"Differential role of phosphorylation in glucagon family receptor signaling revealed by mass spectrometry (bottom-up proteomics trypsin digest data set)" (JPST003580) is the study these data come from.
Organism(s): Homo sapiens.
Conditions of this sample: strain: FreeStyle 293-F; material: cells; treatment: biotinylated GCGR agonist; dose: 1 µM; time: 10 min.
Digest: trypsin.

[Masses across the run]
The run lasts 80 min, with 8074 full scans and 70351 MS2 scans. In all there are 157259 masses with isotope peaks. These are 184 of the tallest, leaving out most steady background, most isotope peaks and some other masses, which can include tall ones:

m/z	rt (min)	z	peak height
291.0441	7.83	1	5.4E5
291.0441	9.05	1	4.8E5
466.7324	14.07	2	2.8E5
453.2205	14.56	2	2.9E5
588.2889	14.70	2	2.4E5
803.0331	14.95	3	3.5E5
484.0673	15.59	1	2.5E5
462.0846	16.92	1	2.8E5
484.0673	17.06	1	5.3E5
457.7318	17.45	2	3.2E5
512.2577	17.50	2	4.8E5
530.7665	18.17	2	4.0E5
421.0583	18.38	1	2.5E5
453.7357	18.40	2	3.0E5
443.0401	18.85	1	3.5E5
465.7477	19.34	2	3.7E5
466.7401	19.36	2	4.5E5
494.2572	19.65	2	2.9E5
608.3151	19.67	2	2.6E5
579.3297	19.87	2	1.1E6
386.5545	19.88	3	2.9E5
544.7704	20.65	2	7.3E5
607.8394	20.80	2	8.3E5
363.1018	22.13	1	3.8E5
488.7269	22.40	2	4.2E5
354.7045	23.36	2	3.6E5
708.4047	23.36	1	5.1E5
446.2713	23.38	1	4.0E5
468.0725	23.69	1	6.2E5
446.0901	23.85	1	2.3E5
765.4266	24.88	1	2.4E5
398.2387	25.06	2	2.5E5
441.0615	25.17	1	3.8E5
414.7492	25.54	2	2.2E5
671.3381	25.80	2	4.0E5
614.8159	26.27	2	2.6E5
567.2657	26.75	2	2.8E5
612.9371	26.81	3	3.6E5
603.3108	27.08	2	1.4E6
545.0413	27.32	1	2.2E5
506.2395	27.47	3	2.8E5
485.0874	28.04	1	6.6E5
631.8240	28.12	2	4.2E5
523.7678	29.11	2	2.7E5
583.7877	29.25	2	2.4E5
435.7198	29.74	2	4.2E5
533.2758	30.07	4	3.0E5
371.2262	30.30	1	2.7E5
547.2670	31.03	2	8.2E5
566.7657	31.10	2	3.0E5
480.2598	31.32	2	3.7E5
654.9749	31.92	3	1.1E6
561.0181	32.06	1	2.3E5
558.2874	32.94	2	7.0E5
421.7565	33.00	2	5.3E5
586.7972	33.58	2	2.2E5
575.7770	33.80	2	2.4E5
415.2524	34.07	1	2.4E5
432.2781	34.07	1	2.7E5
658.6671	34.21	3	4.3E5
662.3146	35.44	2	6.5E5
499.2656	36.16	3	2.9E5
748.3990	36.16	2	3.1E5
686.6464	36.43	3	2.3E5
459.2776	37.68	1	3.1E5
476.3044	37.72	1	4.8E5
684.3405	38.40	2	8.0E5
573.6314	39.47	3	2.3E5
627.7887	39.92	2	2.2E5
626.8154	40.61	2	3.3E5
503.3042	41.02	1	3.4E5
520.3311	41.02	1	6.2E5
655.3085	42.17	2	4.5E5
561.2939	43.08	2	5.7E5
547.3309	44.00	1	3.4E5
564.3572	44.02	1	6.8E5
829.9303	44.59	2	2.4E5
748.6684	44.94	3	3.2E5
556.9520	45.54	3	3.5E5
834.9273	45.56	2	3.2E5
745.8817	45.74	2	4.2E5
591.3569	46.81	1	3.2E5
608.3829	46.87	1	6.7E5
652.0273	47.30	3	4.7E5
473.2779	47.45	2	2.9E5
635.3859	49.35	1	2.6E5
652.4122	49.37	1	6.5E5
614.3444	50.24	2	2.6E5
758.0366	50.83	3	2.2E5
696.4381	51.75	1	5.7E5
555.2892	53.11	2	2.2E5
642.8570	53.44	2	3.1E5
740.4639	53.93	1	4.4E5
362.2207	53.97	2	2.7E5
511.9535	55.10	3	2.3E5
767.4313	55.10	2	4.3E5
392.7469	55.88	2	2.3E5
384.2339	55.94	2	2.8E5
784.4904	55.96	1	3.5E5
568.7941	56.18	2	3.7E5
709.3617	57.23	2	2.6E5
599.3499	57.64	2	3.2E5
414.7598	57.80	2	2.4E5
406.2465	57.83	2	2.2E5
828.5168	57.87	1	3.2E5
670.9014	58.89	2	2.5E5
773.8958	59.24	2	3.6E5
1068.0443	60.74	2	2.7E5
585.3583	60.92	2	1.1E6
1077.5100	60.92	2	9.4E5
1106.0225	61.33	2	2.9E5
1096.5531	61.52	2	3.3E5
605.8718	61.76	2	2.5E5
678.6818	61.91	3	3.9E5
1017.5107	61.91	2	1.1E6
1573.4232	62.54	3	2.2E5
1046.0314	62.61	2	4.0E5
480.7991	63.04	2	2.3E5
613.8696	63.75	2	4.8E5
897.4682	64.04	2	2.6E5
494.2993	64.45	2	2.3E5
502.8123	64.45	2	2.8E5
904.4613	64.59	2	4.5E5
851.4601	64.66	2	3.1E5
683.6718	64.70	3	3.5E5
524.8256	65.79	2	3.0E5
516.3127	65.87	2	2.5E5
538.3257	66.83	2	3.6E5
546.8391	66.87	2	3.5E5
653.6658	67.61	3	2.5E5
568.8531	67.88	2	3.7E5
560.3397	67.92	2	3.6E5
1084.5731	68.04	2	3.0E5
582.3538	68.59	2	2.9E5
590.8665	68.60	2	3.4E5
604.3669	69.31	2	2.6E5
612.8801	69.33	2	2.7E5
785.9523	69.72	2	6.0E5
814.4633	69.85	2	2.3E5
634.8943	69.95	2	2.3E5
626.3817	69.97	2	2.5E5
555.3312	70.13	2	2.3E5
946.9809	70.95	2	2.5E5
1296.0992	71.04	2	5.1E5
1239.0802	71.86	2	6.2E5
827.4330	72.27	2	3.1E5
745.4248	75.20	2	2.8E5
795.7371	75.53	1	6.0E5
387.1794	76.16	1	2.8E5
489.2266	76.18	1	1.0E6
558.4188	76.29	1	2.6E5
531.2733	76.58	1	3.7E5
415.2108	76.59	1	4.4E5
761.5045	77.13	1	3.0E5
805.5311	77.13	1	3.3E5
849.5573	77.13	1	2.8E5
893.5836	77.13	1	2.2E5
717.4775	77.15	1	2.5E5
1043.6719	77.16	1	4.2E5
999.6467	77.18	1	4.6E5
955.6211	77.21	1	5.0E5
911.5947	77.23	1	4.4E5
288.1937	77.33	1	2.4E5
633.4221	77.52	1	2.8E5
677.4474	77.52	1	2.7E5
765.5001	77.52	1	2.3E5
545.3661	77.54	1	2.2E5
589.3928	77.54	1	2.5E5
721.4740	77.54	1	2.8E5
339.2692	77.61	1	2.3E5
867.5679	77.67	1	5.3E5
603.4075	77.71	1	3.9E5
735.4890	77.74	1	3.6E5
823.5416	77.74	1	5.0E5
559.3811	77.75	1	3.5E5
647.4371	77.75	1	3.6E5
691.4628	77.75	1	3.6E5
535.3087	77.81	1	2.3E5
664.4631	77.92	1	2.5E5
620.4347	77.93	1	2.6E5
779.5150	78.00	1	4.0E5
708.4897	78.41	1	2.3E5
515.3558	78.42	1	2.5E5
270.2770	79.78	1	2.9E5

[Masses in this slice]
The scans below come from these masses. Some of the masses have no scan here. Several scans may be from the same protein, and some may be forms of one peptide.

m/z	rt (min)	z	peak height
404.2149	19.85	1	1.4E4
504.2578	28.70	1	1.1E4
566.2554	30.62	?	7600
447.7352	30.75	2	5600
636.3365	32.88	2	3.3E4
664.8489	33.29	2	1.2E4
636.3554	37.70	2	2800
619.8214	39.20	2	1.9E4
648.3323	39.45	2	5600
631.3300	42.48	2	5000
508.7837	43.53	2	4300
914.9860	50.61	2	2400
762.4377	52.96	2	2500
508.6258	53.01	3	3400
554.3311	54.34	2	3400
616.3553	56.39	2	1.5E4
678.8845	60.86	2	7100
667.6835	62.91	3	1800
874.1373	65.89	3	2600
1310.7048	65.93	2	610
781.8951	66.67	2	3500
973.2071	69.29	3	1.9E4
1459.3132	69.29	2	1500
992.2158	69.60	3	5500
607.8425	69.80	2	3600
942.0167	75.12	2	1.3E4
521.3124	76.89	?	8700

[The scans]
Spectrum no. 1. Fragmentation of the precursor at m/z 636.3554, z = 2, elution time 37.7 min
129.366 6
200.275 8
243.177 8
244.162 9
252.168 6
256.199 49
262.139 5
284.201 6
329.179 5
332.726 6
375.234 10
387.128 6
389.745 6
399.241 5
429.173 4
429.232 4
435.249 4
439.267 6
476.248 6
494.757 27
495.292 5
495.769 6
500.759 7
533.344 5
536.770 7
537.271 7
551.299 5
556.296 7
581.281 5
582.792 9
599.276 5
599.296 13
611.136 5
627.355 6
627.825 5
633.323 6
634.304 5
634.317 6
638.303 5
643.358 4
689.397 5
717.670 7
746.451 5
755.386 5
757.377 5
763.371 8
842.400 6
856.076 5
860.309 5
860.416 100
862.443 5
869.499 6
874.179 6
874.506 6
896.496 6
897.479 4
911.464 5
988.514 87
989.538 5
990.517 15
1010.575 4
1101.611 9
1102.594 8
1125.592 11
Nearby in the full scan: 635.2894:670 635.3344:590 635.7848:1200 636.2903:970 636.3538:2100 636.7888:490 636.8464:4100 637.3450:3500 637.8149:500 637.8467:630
Assigned peaks:
262.139  y2
634.317  y5
763.371  y6
860.416  y7
988.514  y8
494.757  y8^2
1101.611  y9
551.299  y9^2
284.201  b2
897.479  b7
1010.575  b8
1125.592  b9
842.400  y7-18
256.199  a2
627.355  parent-18^2
Putative peptide: (cam)-LLKPEC(cam)VLDK
Confidence: 80%
Could also be: other (20%)
Protein: Stalled ribosome sensor GCN1 (GCN1, Q92616), if the peptide is right

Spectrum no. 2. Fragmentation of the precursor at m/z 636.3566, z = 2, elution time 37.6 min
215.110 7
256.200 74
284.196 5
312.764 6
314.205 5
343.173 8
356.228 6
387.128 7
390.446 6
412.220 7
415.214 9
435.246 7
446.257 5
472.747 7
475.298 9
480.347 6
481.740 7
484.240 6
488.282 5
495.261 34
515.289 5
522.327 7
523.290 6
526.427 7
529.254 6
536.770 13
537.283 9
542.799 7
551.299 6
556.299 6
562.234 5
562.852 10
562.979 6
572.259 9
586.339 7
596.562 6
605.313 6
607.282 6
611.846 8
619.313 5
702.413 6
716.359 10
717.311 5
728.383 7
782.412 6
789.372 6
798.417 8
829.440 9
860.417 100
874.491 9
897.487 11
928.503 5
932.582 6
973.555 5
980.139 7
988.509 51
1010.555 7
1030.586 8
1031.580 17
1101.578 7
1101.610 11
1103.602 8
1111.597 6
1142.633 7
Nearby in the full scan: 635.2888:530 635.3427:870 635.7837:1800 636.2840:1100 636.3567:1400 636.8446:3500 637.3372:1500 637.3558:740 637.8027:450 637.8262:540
Assigned peaks:
860.417  y7
988.509  y8
1101.610  y9
551.299  y9^2
284.196  b2
798.417  b6
897.487  b7
1010.555  b8
256.200  a2
Putative peptide: (cam)-LLKPEC(cam)VLDK
Confidence: 70%
Could also be: other (30%)
Protein: Stalled ribosome sensor GCN1 (GCN1, Q92616), if the peptide is right

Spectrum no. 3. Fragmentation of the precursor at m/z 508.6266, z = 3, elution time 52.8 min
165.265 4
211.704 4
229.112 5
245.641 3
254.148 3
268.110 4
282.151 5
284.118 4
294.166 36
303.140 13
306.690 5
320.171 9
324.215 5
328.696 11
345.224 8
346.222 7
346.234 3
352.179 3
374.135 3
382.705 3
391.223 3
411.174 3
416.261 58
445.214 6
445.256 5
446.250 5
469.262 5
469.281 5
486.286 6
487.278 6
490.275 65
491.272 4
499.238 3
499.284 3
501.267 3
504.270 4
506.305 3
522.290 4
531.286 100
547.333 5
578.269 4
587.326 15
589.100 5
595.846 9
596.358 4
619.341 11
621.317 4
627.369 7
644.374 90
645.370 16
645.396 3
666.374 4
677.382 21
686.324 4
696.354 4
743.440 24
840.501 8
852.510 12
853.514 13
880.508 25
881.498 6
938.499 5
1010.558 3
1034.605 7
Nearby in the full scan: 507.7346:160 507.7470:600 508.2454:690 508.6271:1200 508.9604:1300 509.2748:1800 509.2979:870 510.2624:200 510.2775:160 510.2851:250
Assigned peaks:
345.224  y3
416.261  y4
531.286  y5
644.374  y6
743.440  y7
840.501  y8
469.281  y9^2
1034.605  y10
595.846  y11^2
677.382  y12^2
490.275  b3
245.641  b3^2
587.326  b4
294.166  b4^2
391.223  b6^2
880.508  b7
666.374  b5-18
382.705  b6-17^2
852.510  a7
320.171  int YR
522.290  int PPVLD
619.341  int PPPVLD
853.514  a7+i
Putative peptide: (cam)-LYRPPPVLDALGR
Confidence: 90%
Protein: Stalled ribosome sensor GCN1 (GCN1, Q92616)

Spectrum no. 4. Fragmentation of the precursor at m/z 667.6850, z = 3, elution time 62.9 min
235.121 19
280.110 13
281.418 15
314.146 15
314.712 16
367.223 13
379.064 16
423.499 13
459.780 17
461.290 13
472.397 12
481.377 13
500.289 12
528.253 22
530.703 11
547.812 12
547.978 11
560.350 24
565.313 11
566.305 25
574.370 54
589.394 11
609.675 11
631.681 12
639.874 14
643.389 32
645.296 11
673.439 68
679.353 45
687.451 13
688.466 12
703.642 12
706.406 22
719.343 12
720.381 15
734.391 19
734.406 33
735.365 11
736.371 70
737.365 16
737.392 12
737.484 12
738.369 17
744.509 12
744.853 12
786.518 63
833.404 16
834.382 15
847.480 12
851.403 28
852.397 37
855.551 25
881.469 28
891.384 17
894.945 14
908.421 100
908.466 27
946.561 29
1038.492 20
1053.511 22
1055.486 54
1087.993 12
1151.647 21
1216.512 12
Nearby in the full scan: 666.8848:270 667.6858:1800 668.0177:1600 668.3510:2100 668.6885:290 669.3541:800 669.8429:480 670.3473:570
Assigned peaks:
565.313  y4
679.353  y5
736.371  y6
851.403  y7
908.421  y8
1055.486  y9
528.253  y9^2
894.945  y15^2
560.350  b5
673.439  b6
786.518  b7
946.561  b8
719.343  y6-17
833.404  y7-18
834.382  y7-17
891.384  y8-17
461.290  int LPHL
500.289  int LLLC(cam)
574.370  int PHLLL
734.406  int PHLLLC(cam)
Putative peptide: VLPHLLLC(cam)FGDGNQYVR
Confidence: 99%
Protein: Stalled ribosome sensor GCN1 (GCN1, Q92616)

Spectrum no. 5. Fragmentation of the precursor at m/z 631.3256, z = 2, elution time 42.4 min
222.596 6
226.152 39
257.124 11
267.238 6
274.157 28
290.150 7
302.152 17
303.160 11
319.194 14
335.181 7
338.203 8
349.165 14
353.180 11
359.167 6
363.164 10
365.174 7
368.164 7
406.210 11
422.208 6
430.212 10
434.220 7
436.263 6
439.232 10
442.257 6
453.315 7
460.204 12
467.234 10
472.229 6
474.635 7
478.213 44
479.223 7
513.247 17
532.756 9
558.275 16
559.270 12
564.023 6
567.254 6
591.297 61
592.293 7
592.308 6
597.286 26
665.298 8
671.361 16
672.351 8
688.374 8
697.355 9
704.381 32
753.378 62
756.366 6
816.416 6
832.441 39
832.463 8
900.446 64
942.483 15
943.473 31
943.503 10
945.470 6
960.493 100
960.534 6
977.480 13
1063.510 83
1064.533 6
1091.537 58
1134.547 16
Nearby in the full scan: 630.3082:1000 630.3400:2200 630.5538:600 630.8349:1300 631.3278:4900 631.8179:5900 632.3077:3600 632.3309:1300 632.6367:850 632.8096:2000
Assigned peaks:
478.213  y4
591.297  y5
704.381  y6
832.441  y7
960.493  y8
1091.537  y9
302.152  b2
430.212  b3
558.275  b4
671.361  b5
460.204  y4-18
942.483  y8-18
943.473  y8-17
274.157  a2
257.124  int QQ
Putative peptide: (cam)-LMQQLLESDK
Confidence: 85%
Could also be: other (15%)
Protein: Stalled ribosome sensor GCN1 (GCN1, Q92616)

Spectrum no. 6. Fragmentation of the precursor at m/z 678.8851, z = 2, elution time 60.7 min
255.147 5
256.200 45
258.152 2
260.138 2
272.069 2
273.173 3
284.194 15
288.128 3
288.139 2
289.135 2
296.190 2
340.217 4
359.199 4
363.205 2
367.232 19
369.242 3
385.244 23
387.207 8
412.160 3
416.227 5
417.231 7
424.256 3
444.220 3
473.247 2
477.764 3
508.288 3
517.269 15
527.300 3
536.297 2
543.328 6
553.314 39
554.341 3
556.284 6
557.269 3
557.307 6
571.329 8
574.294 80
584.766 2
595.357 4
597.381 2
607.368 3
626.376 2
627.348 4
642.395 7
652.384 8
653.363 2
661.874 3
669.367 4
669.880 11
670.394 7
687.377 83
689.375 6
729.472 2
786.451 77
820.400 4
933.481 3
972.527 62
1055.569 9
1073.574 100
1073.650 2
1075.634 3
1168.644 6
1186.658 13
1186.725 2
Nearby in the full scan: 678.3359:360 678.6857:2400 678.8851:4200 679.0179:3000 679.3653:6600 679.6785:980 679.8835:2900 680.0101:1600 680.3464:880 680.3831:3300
Assigned peaks:
359.199  y3
416.227  y4
517.269  y5
574.294  y6
687.377  y7
786.451  y8
972.527  y9
1073.574  y10
1186.658  y11
284.194  b2
385.244  b3
571.329  b4
670.394  b5
255.147  y2-17
556.284  y6-18
557.269  y6-17
669.367  y7-18
477.764  y9-18^2
1055.569  y10-18
1168.644  y11-18
367.232  b3-18
553.314  b4-18
652.384  b5-18
256.200  a2
543.328  a4
642.395  a5
669.880  parent-18^2
Putative peptide: (cam)-LLTWVIGTGSPR
Confidence: 80%
Could also be: other (20%)
Protein: Stalled ribosome sensor GCN1 (GCN1, Q92616), if the peptide is right

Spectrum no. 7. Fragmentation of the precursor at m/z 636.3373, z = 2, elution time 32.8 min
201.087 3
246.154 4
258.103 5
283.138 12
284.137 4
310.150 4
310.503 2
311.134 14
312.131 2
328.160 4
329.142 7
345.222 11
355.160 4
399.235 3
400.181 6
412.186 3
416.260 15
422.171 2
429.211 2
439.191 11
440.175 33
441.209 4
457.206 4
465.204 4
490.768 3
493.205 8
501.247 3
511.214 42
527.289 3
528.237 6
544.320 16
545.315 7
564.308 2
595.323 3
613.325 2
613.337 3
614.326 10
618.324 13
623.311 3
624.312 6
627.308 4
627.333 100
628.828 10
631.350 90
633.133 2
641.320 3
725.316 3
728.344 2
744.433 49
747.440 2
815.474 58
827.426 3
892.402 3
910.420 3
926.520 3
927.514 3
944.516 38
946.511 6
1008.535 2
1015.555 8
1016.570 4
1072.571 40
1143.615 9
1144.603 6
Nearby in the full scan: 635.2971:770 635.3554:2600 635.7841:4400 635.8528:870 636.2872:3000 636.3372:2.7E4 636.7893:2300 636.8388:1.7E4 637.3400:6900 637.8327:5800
Assigned peaks:
246.154  y2
345.222  y3
416.260  y4
544.320  y5
631.350  y6
744.433  y7
815.474  y8
944.516  y9
1015.555  y10
1072.571  y11
1143.615  y12
328.160  b4
457.206  b5
528.237  b6
641.320  b7
728.344  b8
399.235  y4-17
527.289  y5-17
613.337  y6-18
614.326  y6-17
926.520  y9-18
310.150  b4-18
311.134  b4-17
439.191  b5-18
440.175  b5-17
511.214  b6-17
623.311  b7-18
910.420  b10-17
429.211  a5
613.325  a7
627.333  parent-18^2
201.087  int AE
329.142  int AGAE
Putative peptide: QAGAEALSQAVAR
Confidence: 99%
Protein: Stalled ribosome sensor GCN1 (GCN1, Q92616)

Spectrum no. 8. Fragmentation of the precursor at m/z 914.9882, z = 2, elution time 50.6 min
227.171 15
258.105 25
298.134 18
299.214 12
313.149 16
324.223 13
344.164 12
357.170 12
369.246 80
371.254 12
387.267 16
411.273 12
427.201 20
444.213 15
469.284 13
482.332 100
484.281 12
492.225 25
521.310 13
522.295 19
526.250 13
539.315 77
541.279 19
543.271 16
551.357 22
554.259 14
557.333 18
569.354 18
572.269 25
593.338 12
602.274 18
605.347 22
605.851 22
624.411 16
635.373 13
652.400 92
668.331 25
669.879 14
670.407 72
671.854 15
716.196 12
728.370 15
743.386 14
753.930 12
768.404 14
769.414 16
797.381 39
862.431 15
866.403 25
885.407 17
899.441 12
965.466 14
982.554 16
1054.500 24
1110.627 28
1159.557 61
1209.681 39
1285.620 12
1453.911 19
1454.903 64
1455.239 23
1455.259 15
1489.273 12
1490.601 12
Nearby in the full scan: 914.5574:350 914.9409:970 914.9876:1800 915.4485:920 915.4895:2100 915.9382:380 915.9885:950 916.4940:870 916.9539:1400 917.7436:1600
Assigned peaks:
492.225  y5
1159.557  y11
369.246  b4
482.332  b5
670.407  b7
982.554  b10
1110.627  b11
1209.681  b12
602.274  y6-18
551.357  b6-18
652.400  b7-18
313.149  int PSQ
668.331  int PSQQVQ
Putative peptide: LIAALSTPSQQVQESVAS
Confidence: 90%
Protein: Stalled ribosome sensor GCN1 (GCN1, Q92616)

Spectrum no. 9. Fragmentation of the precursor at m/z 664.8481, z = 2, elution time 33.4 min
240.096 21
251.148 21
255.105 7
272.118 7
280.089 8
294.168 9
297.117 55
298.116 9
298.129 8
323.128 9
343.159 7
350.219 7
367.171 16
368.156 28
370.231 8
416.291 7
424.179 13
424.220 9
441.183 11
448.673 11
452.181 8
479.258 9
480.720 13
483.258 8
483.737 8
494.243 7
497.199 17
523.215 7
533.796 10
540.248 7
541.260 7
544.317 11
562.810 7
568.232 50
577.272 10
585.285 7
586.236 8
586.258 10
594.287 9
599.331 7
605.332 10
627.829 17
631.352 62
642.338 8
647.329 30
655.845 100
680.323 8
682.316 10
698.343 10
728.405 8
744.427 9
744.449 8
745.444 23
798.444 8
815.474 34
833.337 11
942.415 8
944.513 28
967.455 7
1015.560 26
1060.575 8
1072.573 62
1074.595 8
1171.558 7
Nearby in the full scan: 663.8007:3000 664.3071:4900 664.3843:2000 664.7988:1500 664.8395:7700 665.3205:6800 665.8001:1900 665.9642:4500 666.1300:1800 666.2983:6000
Assigned peaks: no assignments
Putative peptide: unidentified

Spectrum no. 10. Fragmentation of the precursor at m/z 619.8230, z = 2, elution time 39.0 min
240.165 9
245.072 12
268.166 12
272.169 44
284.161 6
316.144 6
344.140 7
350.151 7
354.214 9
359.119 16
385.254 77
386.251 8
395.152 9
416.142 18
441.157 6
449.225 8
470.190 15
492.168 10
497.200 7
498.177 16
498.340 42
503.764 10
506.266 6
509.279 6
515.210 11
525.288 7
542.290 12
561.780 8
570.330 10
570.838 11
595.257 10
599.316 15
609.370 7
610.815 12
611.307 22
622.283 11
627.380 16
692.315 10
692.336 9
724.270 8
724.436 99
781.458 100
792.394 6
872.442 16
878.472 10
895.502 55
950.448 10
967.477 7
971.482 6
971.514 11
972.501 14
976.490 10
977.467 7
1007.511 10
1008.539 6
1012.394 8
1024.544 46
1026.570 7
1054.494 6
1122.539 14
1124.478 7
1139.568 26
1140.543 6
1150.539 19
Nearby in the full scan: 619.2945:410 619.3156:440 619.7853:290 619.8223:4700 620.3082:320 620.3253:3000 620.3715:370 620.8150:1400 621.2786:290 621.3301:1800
Assigned peaks:
272.169  y2
385.254  y3
498.340  y4
627.380  y5
724.436  y6
781.458  y7
895.502  y8
1024.544  y9
1139.568  y10
344.140  b3
515.210  b5
967.477  b9
609.370  y5-18
354.214  y6-17^2
878.472  y8-17
1007.511  y9-17
503.764  y9-18^2
1122.539  y10-17
561.780  y10-17^2
441.157  b4-17
497.200  b5-18
498.177  b5-17
724.270  b7-17
950.448  b9-17
610.815  parent-18^2
611.307  parent-17^2
359.119  int DEN
416.142  int DENG
Putative peptide: VDENGPELLPR
Confidence: 99%
Protein: Stalled ribosome sensor GCN1 (GCN1, Q92616)

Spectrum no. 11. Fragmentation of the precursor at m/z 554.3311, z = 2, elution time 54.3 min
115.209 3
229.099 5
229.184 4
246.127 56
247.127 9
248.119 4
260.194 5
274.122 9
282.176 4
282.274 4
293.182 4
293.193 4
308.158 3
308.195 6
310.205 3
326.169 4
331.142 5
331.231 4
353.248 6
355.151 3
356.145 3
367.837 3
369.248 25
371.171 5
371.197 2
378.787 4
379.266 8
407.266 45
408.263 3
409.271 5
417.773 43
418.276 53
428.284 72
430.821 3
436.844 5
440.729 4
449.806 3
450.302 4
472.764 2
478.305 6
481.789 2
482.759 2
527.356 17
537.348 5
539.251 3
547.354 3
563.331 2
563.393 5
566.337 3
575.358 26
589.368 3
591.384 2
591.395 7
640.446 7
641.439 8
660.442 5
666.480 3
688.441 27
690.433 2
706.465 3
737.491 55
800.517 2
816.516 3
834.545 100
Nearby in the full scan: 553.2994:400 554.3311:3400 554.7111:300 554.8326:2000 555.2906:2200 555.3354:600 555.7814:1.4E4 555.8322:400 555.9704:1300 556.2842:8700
Assigned peaks:
260.194  y2
331.231  y3
428.284  y4
527.356  y5
640.446  y6
737.491  y7
369.248  y7^2
834.545  y8
417.773  y8^2
274.122  b2
371.171  b3
246.127  a2
308.195  int LPP
407.266  int PPLV
591.384  int PLVPAI
Putative peptide: C(cam)LPPLVPAIK
Confidence: 99%
Protein: Stalled ribosome sensor GCN1 (GCN1, Q92616)

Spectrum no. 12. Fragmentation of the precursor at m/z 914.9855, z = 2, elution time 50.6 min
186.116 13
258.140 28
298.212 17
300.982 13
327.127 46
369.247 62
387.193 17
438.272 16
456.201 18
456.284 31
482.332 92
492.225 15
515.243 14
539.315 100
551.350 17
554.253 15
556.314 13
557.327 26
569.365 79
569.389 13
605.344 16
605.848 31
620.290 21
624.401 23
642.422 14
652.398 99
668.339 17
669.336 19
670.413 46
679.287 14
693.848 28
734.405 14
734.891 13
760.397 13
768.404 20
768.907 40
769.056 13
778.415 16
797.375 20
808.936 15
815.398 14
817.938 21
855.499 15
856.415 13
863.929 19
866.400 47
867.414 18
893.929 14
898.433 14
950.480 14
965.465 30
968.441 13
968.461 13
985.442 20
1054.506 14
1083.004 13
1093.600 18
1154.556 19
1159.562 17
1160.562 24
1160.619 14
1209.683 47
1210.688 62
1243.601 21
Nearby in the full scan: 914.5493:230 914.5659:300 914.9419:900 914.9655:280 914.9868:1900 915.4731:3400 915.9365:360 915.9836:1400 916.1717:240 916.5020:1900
Same precursor as scan 8 and at about the same time. The peaks in common include scan 8's b4, b5, b7, b12, y5 and y11.
Assigned peaks:
492.225  y5
620.290  y6
1159.562  y11
298.212  b3
369.247  b4
482.332  b5
569.365  b6
670.413  b7
1209.683  b12
258.140  y3-18
551.350  b6-18
652.398  b7-18
1093.600  b11-17
642.422  a7
668.339  int PSQQVQ
1160.562  y11+i
1210.688  b12+i
Putative peptide: LIAALSTPSQQVQESVAS
Confidence: 90%
Protein: Stalled ribosome sensor GCN1 (GCN1, Q92616)

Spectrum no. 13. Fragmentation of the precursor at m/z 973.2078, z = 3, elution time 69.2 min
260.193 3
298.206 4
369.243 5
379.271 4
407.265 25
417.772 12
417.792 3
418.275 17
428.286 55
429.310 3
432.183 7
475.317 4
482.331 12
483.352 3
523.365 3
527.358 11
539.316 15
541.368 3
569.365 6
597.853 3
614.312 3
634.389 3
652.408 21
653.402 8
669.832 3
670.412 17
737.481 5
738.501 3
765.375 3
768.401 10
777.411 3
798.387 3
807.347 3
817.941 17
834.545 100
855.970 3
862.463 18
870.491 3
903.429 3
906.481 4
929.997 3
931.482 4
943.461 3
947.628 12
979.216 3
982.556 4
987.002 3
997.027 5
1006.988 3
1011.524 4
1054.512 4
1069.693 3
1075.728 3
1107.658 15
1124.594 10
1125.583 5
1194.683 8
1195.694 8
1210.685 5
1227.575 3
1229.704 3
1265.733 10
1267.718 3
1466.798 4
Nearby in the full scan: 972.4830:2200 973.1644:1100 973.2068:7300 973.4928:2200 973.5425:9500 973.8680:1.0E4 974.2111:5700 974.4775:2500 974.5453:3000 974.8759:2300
Compared with scan 8, the neutral mass is about 1088.64 Da heavier. Recurring here: that scan's b4, b5, b7 and b10.
Assigned peaks:
260.193  y2
428.286  y4
527.358  y5
737.481  y7
834.545  y8
417.772  y8^2
947.628  y9
1107.658  y10
1194.683  y11
597.853  y11^2
1265.733  y12
1124.594  y21^2
369.243  b4
482.331  b5
569.365  b6
670.412  b7
982.556  b10
1466.798  b14
652.408  b7-18
541.368  a6
407.265  int PPLV
1195.694  y11+i
Putative peptide: LIAALSTPSQQVQESVASC(cam)LPPLVPAIK
Confidence: 99%
Protein: Stalled ribosome sensor GCN1 (GCN1, Q92616)

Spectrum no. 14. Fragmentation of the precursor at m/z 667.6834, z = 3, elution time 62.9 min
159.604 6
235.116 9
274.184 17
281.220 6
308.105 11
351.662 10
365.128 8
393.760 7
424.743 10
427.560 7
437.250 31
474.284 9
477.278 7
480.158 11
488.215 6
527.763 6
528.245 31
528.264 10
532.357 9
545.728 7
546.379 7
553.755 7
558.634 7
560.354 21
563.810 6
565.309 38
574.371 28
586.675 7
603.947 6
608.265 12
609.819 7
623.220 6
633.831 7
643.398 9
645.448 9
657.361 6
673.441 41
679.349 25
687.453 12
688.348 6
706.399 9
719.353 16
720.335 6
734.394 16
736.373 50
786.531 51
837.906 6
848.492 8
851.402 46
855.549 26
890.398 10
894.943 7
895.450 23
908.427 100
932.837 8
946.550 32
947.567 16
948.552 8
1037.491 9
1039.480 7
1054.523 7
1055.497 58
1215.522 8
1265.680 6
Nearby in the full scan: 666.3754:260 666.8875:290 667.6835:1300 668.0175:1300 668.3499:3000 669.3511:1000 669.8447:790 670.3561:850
Same precursor as scan 4 and at about the same time. The peaks in common include that scan's y4, y5, y6, y7, y8, y9, y9^2 and y15^2.
Assigned peaks:
274.184  y2
437.250  y3
565.309  y4
679.349  y5
736.373  y6
851.402  y7
908.427  y8
1055.497  y9
528.245  y9^2
1215.522  y10
608.265  y10^2
894.943  y15^2
560.354  b5
673.441  b6
786.531  b7
393.760  b7^2
946.550  b8
1265.680  b11
719.353  y6-17
890.398  y8-18
1037.491  y9-18
837.906  y14-17^2
532.357  a5
645.448  a6
308.105  int C(cam)F
365.128  int C(cam)FG
480.158  int C(cam)FGD
574.371  int PHLLL
Putative peptide: VLPHLLLC(cam)FGDGNQYVR
Confidence: 99%
Protein: Stalled ribosome sensor GCN1 (GCN1, Q92616)

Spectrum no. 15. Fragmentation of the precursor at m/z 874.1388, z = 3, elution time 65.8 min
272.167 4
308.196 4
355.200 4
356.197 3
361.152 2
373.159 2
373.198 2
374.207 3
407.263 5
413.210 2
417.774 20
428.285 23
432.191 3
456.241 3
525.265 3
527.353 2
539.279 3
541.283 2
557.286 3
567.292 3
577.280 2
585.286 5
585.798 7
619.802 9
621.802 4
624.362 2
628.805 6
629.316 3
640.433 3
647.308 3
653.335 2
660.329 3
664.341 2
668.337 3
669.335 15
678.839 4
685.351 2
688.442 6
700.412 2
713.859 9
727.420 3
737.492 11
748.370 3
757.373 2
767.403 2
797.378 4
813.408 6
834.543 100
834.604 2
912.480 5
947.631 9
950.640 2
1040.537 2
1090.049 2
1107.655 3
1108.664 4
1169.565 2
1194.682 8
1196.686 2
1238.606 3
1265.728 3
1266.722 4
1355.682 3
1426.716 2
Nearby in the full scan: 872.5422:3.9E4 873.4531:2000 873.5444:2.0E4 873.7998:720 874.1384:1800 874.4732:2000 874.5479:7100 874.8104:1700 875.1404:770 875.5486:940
Against scan 13, the neutral mass is about 297.21 Da lighter. The peaks in common include scan 13's y5, y7, y8, y8^2, y9, y10, y11 and y12. Shifted by that mass: that scan's b10 to 685.351 (b7 here), b14 to 1169.565 (b11 here).
Assigned peaks:
428.285  y4
527.353  y5
640.433  y6
737.492  y7
834.543  y8
417.774  y8^2
947.631  y9
1107.655  y10
1194.682  y11
1265.728  y12
557.286  b6
685.351  b7
813.408  b8
912.480  b9
1040.537  b10
1169.565  b11
1355.682  b13
1426.716  b14
624.362  y12-18^2
355.200  b4-18
539.279  b6-18
1238.606  b12-18
308.196  int LPP
361.152  int SC(cam)L
407.263  int PPLV
432.191  int ASC(cam)L
668.337  int PSQQVQ
1108.664  y10+i
1266.722  y12+i
Putative peptide: ALSTPSQQVQESVASC(cam)LPPLVPAIK
Confidence: 99%
Protein: Stalled ribosome sensor GCN1 (GCN1, Q92616)

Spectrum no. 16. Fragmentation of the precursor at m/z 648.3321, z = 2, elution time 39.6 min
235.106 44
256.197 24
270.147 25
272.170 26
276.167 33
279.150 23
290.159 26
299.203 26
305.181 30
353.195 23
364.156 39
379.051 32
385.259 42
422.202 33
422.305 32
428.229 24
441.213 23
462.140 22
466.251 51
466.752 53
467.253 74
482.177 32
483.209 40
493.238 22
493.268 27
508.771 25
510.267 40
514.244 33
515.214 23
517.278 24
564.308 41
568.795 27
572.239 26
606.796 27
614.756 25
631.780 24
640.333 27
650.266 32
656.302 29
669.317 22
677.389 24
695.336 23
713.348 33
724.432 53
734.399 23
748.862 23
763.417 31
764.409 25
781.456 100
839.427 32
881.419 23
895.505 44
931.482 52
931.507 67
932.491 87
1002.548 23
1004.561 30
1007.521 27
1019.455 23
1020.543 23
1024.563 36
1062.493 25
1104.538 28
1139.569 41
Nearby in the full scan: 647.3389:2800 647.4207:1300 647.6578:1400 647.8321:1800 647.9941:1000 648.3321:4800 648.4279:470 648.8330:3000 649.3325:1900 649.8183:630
Compared with scan 10, this peptide measures about 57.02 Da heavier. Recurring here: scan 10's y2, y3, y6, y7, y8 and y10. Shifted by that mass: scan 10's b5 to 572.239.
Assigned peaks:
272.170  y2
385.259  y3
724.432  y6
781.456  y7
895.505  y8
1139.569  y10
515.214  b4
572.239  b5
1007.521  y9-17
1104.538  b10-17
Putative peptide: (cam)-VDENGPELLPR
Confidence: 85%
Could also be: other (15%)
Protein: Stalled ribosome sensor GCN1 (GCN1, Q92616)

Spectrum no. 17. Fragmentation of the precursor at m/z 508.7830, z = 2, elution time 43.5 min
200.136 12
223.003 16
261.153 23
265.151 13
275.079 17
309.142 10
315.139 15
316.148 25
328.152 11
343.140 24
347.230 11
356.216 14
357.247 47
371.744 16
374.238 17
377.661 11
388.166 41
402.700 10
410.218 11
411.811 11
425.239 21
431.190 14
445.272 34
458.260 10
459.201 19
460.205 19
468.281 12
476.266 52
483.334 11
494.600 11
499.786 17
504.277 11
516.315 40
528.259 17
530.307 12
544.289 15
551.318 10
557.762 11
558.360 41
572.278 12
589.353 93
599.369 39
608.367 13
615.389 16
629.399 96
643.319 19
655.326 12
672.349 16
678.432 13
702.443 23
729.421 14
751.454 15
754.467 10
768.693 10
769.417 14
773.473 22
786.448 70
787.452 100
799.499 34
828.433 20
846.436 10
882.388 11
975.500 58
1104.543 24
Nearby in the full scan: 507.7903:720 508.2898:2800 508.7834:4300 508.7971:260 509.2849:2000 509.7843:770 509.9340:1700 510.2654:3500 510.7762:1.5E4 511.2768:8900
Assigned peaks:
261.153  y2
374.238  y3
445.272  y4
558.360  y5
629.399  y6
371.744  y7^2
799.499  y8
275.079  b2
388.166  b3
459.201  b4
572.278  b5
643.319  b6
544.289  a5
Putative peptide: (cam)-C(cam)GLALALNK
Confidence: 90%
Protein: Stalled ribosome sensor GCN1 (GCN1, Q92616)

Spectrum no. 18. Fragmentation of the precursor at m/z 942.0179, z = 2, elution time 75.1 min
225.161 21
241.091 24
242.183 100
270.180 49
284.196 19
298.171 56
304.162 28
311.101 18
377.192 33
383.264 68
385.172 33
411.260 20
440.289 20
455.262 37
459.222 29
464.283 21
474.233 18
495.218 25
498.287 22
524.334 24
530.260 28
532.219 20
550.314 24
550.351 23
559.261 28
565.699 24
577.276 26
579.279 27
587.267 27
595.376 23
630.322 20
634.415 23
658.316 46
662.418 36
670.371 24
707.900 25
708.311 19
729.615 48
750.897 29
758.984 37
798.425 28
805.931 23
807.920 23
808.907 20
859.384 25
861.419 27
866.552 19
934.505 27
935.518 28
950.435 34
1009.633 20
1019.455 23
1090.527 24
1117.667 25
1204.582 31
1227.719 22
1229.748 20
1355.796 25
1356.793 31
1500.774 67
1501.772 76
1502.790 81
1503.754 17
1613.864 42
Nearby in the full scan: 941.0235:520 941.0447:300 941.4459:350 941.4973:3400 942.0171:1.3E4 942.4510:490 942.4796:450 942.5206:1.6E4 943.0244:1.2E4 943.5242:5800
Assigned peaks:
577.276  y4
1090.527  y9
1500.774  y13
750.897  y13^2
1613.864  y14
270.180  b2
383.264  b3
559.261  y4-18
798.425  y14-18^2
662.418  b6-18
242.183  a2
411.260  int LPSL
1501.772  y13+i
Putative peptide: (cam)-LVLPSLLAALEEESWR
Confidence: 35%
Could also be: other (65%)
Protein: Stalled ribosome sensor GCN1 (GCN1, Q92616), if the peptide is right

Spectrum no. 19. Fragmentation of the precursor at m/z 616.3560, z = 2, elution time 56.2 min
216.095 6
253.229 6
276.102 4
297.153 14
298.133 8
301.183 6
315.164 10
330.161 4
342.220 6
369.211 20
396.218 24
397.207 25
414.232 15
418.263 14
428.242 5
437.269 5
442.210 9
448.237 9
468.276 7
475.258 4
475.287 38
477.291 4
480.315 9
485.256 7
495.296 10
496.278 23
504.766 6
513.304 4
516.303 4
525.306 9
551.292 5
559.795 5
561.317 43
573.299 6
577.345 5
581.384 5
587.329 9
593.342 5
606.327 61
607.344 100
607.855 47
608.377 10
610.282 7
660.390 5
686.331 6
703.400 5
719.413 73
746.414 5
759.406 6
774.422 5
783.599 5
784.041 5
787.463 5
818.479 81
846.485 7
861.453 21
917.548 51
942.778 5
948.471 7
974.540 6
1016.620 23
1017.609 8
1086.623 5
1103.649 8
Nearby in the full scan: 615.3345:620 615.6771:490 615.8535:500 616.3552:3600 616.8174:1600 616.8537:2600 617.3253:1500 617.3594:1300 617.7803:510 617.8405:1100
Assigned peaks:
418.263  y4
475.287  y5
606.327  y6
719.413  y7
818.479  y8
917.548  y9
1016.620  y10
1103.649  y11
216.095  b2
315.164  b3
414.232  b4
513.304  b5
1086.623  y11-17
297.153  b3-18
396.218  b4-18
397.207  b4-17
495.296  b5-18
496.278  b5-17
608.377  b6-18
607.344  parent-18^2
276.102  int MGS
Putative peptide: QSVVVLMGSLAK
Confidence: 99%
Protein: Stalled ribosome sensor GCN1 (GCN1, Q92616)

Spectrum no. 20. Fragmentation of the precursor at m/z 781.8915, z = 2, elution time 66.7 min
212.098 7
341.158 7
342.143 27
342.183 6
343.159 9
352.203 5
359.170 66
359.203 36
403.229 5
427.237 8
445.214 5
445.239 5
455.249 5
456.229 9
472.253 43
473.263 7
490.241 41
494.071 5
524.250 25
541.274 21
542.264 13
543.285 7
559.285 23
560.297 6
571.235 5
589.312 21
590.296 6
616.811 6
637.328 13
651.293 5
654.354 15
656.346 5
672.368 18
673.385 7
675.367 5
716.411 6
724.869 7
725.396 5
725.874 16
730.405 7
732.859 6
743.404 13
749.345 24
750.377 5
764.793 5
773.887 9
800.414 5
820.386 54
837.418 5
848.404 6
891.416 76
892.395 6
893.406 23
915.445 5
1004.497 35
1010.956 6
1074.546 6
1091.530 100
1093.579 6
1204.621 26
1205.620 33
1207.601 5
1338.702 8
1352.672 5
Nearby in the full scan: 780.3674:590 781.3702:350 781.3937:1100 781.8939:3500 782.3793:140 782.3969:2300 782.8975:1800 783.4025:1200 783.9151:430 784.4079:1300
Assigned peaks:
359.203  y3
490.241  y4
589.312  y5
749.345  y6
820.386  y7
891.416  y8
1004.497  y9
1091.530  y10
1204.621  y11
724.869  y13^2
359.170  b3
472.253  b4
559.285  b5
672.368  b6
743.404  b7
341.158  b3-18
342.143  b3-17
541.274  b5-18
542.264  b5-17
654.354  b6-18
725.396  b7-18
1205.620  y11+i
Putative peptide: NPFLSLAAC(cam)VMPSR
Confidence: 99%
Protein: Stalled ribosome sensor GCN1 (GCN1, Q92616)

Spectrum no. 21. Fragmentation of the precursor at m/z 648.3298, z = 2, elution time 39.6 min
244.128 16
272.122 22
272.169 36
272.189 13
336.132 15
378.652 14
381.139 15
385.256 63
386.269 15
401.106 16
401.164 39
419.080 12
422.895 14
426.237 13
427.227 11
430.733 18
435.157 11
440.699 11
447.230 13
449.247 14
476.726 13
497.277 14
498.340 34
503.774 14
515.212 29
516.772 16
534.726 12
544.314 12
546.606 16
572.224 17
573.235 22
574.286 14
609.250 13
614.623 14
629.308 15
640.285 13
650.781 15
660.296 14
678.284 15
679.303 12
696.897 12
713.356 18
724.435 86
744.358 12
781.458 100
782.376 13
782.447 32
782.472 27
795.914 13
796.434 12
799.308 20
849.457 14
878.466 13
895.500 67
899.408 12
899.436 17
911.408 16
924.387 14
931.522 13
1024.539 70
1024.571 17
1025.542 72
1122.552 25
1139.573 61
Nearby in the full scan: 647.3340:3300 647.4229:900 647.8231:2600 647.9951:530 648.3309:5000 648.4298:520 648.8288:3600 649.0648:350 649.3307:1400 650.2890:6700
The same precursor as scan 16 and at about the same time. The peaks in common include scan 16's b4, y2, y3, y6, y7, y8 and y10.
Assigned peaks:
272.169  y2
385.256  y3
498.340  y4
724.435  y6
781.458  y7
895.500  y8
1024.539  y9
1139.573  y10
272.122  b2
401.164  b3
515.212  b4
572.224  b5
911.408  b8
878.466  y8-17
503.774  y9-18^2
1122.552  y10-17
244.128  a2
1025.542  y9+i
Putative peptide: (cam)-VDENGPELLPR
Confidence: 90%
Protein: Stalled ribosome sensor GCN1 (GCN1, Q92616)

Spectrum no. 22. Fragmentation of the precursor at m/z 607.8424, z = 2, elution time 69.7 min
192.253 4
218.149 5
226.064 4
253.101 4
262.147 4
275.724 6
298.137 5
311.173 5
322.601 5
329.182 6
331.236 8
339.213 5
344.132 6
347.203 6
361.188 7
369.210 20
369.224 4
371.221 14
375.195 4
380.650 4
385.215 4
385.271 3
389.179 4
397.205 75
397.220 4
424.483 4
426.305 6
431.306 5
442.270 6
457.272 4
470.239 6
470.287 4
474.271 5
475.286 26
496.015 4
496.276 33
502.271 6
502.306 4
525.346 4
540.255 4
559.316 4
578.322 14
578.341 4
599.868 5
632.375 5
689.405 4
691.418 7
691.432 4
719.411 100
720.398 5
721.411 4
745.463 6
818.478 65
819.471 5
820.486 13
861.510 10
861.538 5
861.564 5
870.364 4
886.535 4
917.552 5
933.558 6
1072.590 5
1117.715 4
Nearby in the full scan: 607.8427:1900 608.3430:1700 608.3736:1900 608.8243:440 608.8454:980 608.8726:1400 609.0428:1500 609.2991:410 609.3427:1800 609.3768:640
Against scan 19, this peptide measures about 17.03 Da lighter. Shared peaks include that scan's y5, y7, y8 and y9. Shifted by that mass: scan 19's b3 to 298.137, b4 to 397.205, b5 to 496.276.
Assigned peaks:
218.149  y2
331.236  y3
475.286  y5
719.411  y7
818.478  y8
917.552  y9
298.137  b3
397.205  b4
496.276  b5
457.272  y5-18
369.210  a4
329.182  int GSLA
Putative peptide: (pyro)-QSVVVLMGSLAK
Confidence: 99%
Protein: Stalled ribosome sensor GCN1 (GCN1, Q92616)

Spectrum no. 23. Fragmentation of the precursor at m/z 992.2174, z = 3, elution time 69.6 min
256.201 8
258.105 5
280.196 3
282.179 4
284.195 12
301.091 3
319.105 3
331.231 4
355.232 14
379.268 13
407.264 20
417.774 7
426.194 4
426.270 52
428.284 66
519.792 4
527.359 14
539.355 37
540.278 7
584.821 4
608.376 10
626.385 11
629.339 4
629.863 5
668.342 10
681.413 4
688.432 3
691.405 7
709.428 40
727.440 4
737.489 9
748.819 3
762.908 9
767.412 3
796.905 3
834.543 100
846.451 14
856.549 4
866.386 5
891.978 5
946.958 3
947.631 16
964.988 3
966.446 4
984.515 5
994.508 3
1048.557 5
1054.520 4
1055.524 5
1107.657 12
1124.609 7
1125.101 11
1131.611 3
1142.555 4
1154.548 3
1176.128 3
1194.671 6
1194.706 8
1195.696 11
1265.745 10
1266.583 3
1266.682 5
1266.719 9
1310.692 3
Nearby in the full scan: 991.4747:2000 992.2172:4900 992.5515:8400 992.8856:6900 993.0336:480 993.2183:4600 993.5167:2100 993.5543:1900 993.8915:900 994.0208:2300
Against scan 13, this peptide measures about 57.03 Da heavier. The peaks in common include that scan's y7, y8, y8^2, y9, y10, y11, y12 and y21^2. Moved by the same mass: that scan's b4 to 426.270, b5 to 539.355, b6 to 626.385, b7 to 727.440.
Assigned peaks:
331.231  y3
428.284  y4
527.359  y5
737.489  y7
834.543  y8
417.774  y8^2
947.631  y9
1107.657  y10
1194.706  y11
1265.745  y12
1124.609  y21^2
1310.692  y25^2
284.195  b2
355.232  b3
426.270  b4
539.355  b5
626.385  b6
727.440  b7
1266.719  b12
846.451  y16-17^2
1266.682  y24-17^2
608.376  b6-18
709.428  b7-18
256.201  a2
282.179  int PAI
319.105  int ASC(cam)
407.264  int PPLV
540.278  int PSQQV
Putative peptide: (cam)-LIAALSTPSQQVQESVASC(cam)LPPLVPAIK
Confidence: 75%
Could also be: other (25%)
Protein: Stalled ribosome sensor GCN1 (GCN1, Q92616), if the peptide is right

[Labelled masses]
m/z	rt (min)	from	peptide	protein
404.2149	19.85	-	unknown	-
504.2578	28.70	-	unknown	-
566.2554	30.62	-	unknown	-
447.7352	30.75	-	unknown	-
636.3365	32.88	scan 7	QAGAEALSQAVAR	GCN1
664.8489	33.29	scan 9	unknown	-
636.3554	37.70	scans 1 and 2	(cam)-LLKPEC(cam)VLDK (uncertain)	GCN1, if the peptide is right
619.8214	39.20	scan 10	VDENGPELLPR	GCN1
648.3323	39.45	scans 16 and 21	(cam)-VDENGPELLPR	GCN1
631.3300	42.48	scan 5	(cam)-LMQQLLESDK	GCN1
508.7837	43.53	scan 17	(cam)-C(cam)GLALALNK	GCN1
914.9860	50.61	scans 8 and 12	LIAALSTPSQQVQESVAS	GCN1
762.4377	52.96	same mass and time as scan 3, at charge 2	(cam)-LYRPPPVLDALGR	GCN1
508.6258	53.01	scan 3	(cam)-LYRPPPVLDALGR	GCN1
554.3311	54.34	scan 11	C(cam)LPPLVPAIK	GCN1
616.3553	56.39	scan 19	QSVVVLMGSLAK	GCN1
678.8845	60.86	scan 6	(cam)-LLTWVIGTGSPR (uncertain)	GCN1, if the peptide is right
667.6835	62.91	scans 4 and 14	VLPHLLLC(cam)FGDGNQYVR	GCN1
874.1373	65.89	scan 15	ALSTPSQQVQESVASC(cam)LPPLVPAIK	GCN1
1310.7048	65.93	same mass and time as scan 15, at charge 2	ALSTPSQQVQESVASC(cam)LPPLVPAIK	GCN1
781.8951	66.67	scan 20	NPFLSLAAC(cam)VMPSR	GCN1
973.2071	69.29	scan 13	LIAALSTPSQQVQESVASC(cam)LPPLVPAIK	GCN1
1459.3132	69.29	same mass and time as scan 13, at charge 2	LIAALSTPSQQVQESVASC(cam)LPPLVPAIK	GCN1
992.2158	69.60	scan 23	(cam)-LIAALSTPSQQVQESVASC(cam)LPPLVPAIK (uncertain)	GCN1, if the peptide is right
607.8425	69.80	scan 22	(pyro)-QSVVVLMGSLAK	GCN1
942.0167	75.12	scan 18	(cam)-LVLPSLLAALEEESWR (only a guess)	GCN1, if the peptide is right
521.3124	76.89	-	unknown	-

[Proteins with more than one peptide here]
- Scans 3, 4, 5, 7, 8, 10, 11, 12, 13, 14, 15, 16, 17, 19, 20, 21 and 22: 12 peptides of Stalled ribosome sensor GCN1 (GCN1, Q92616). These scans cover residues 899-912, 1027-1037, 1177-1189, 1209-1221, 1235-1243, 1317-1328, 1344-1371, 1381-1390 and 1460-1476 of its 2671 residues. Scans 1, 2, 6, 18 and 23 may belong here too.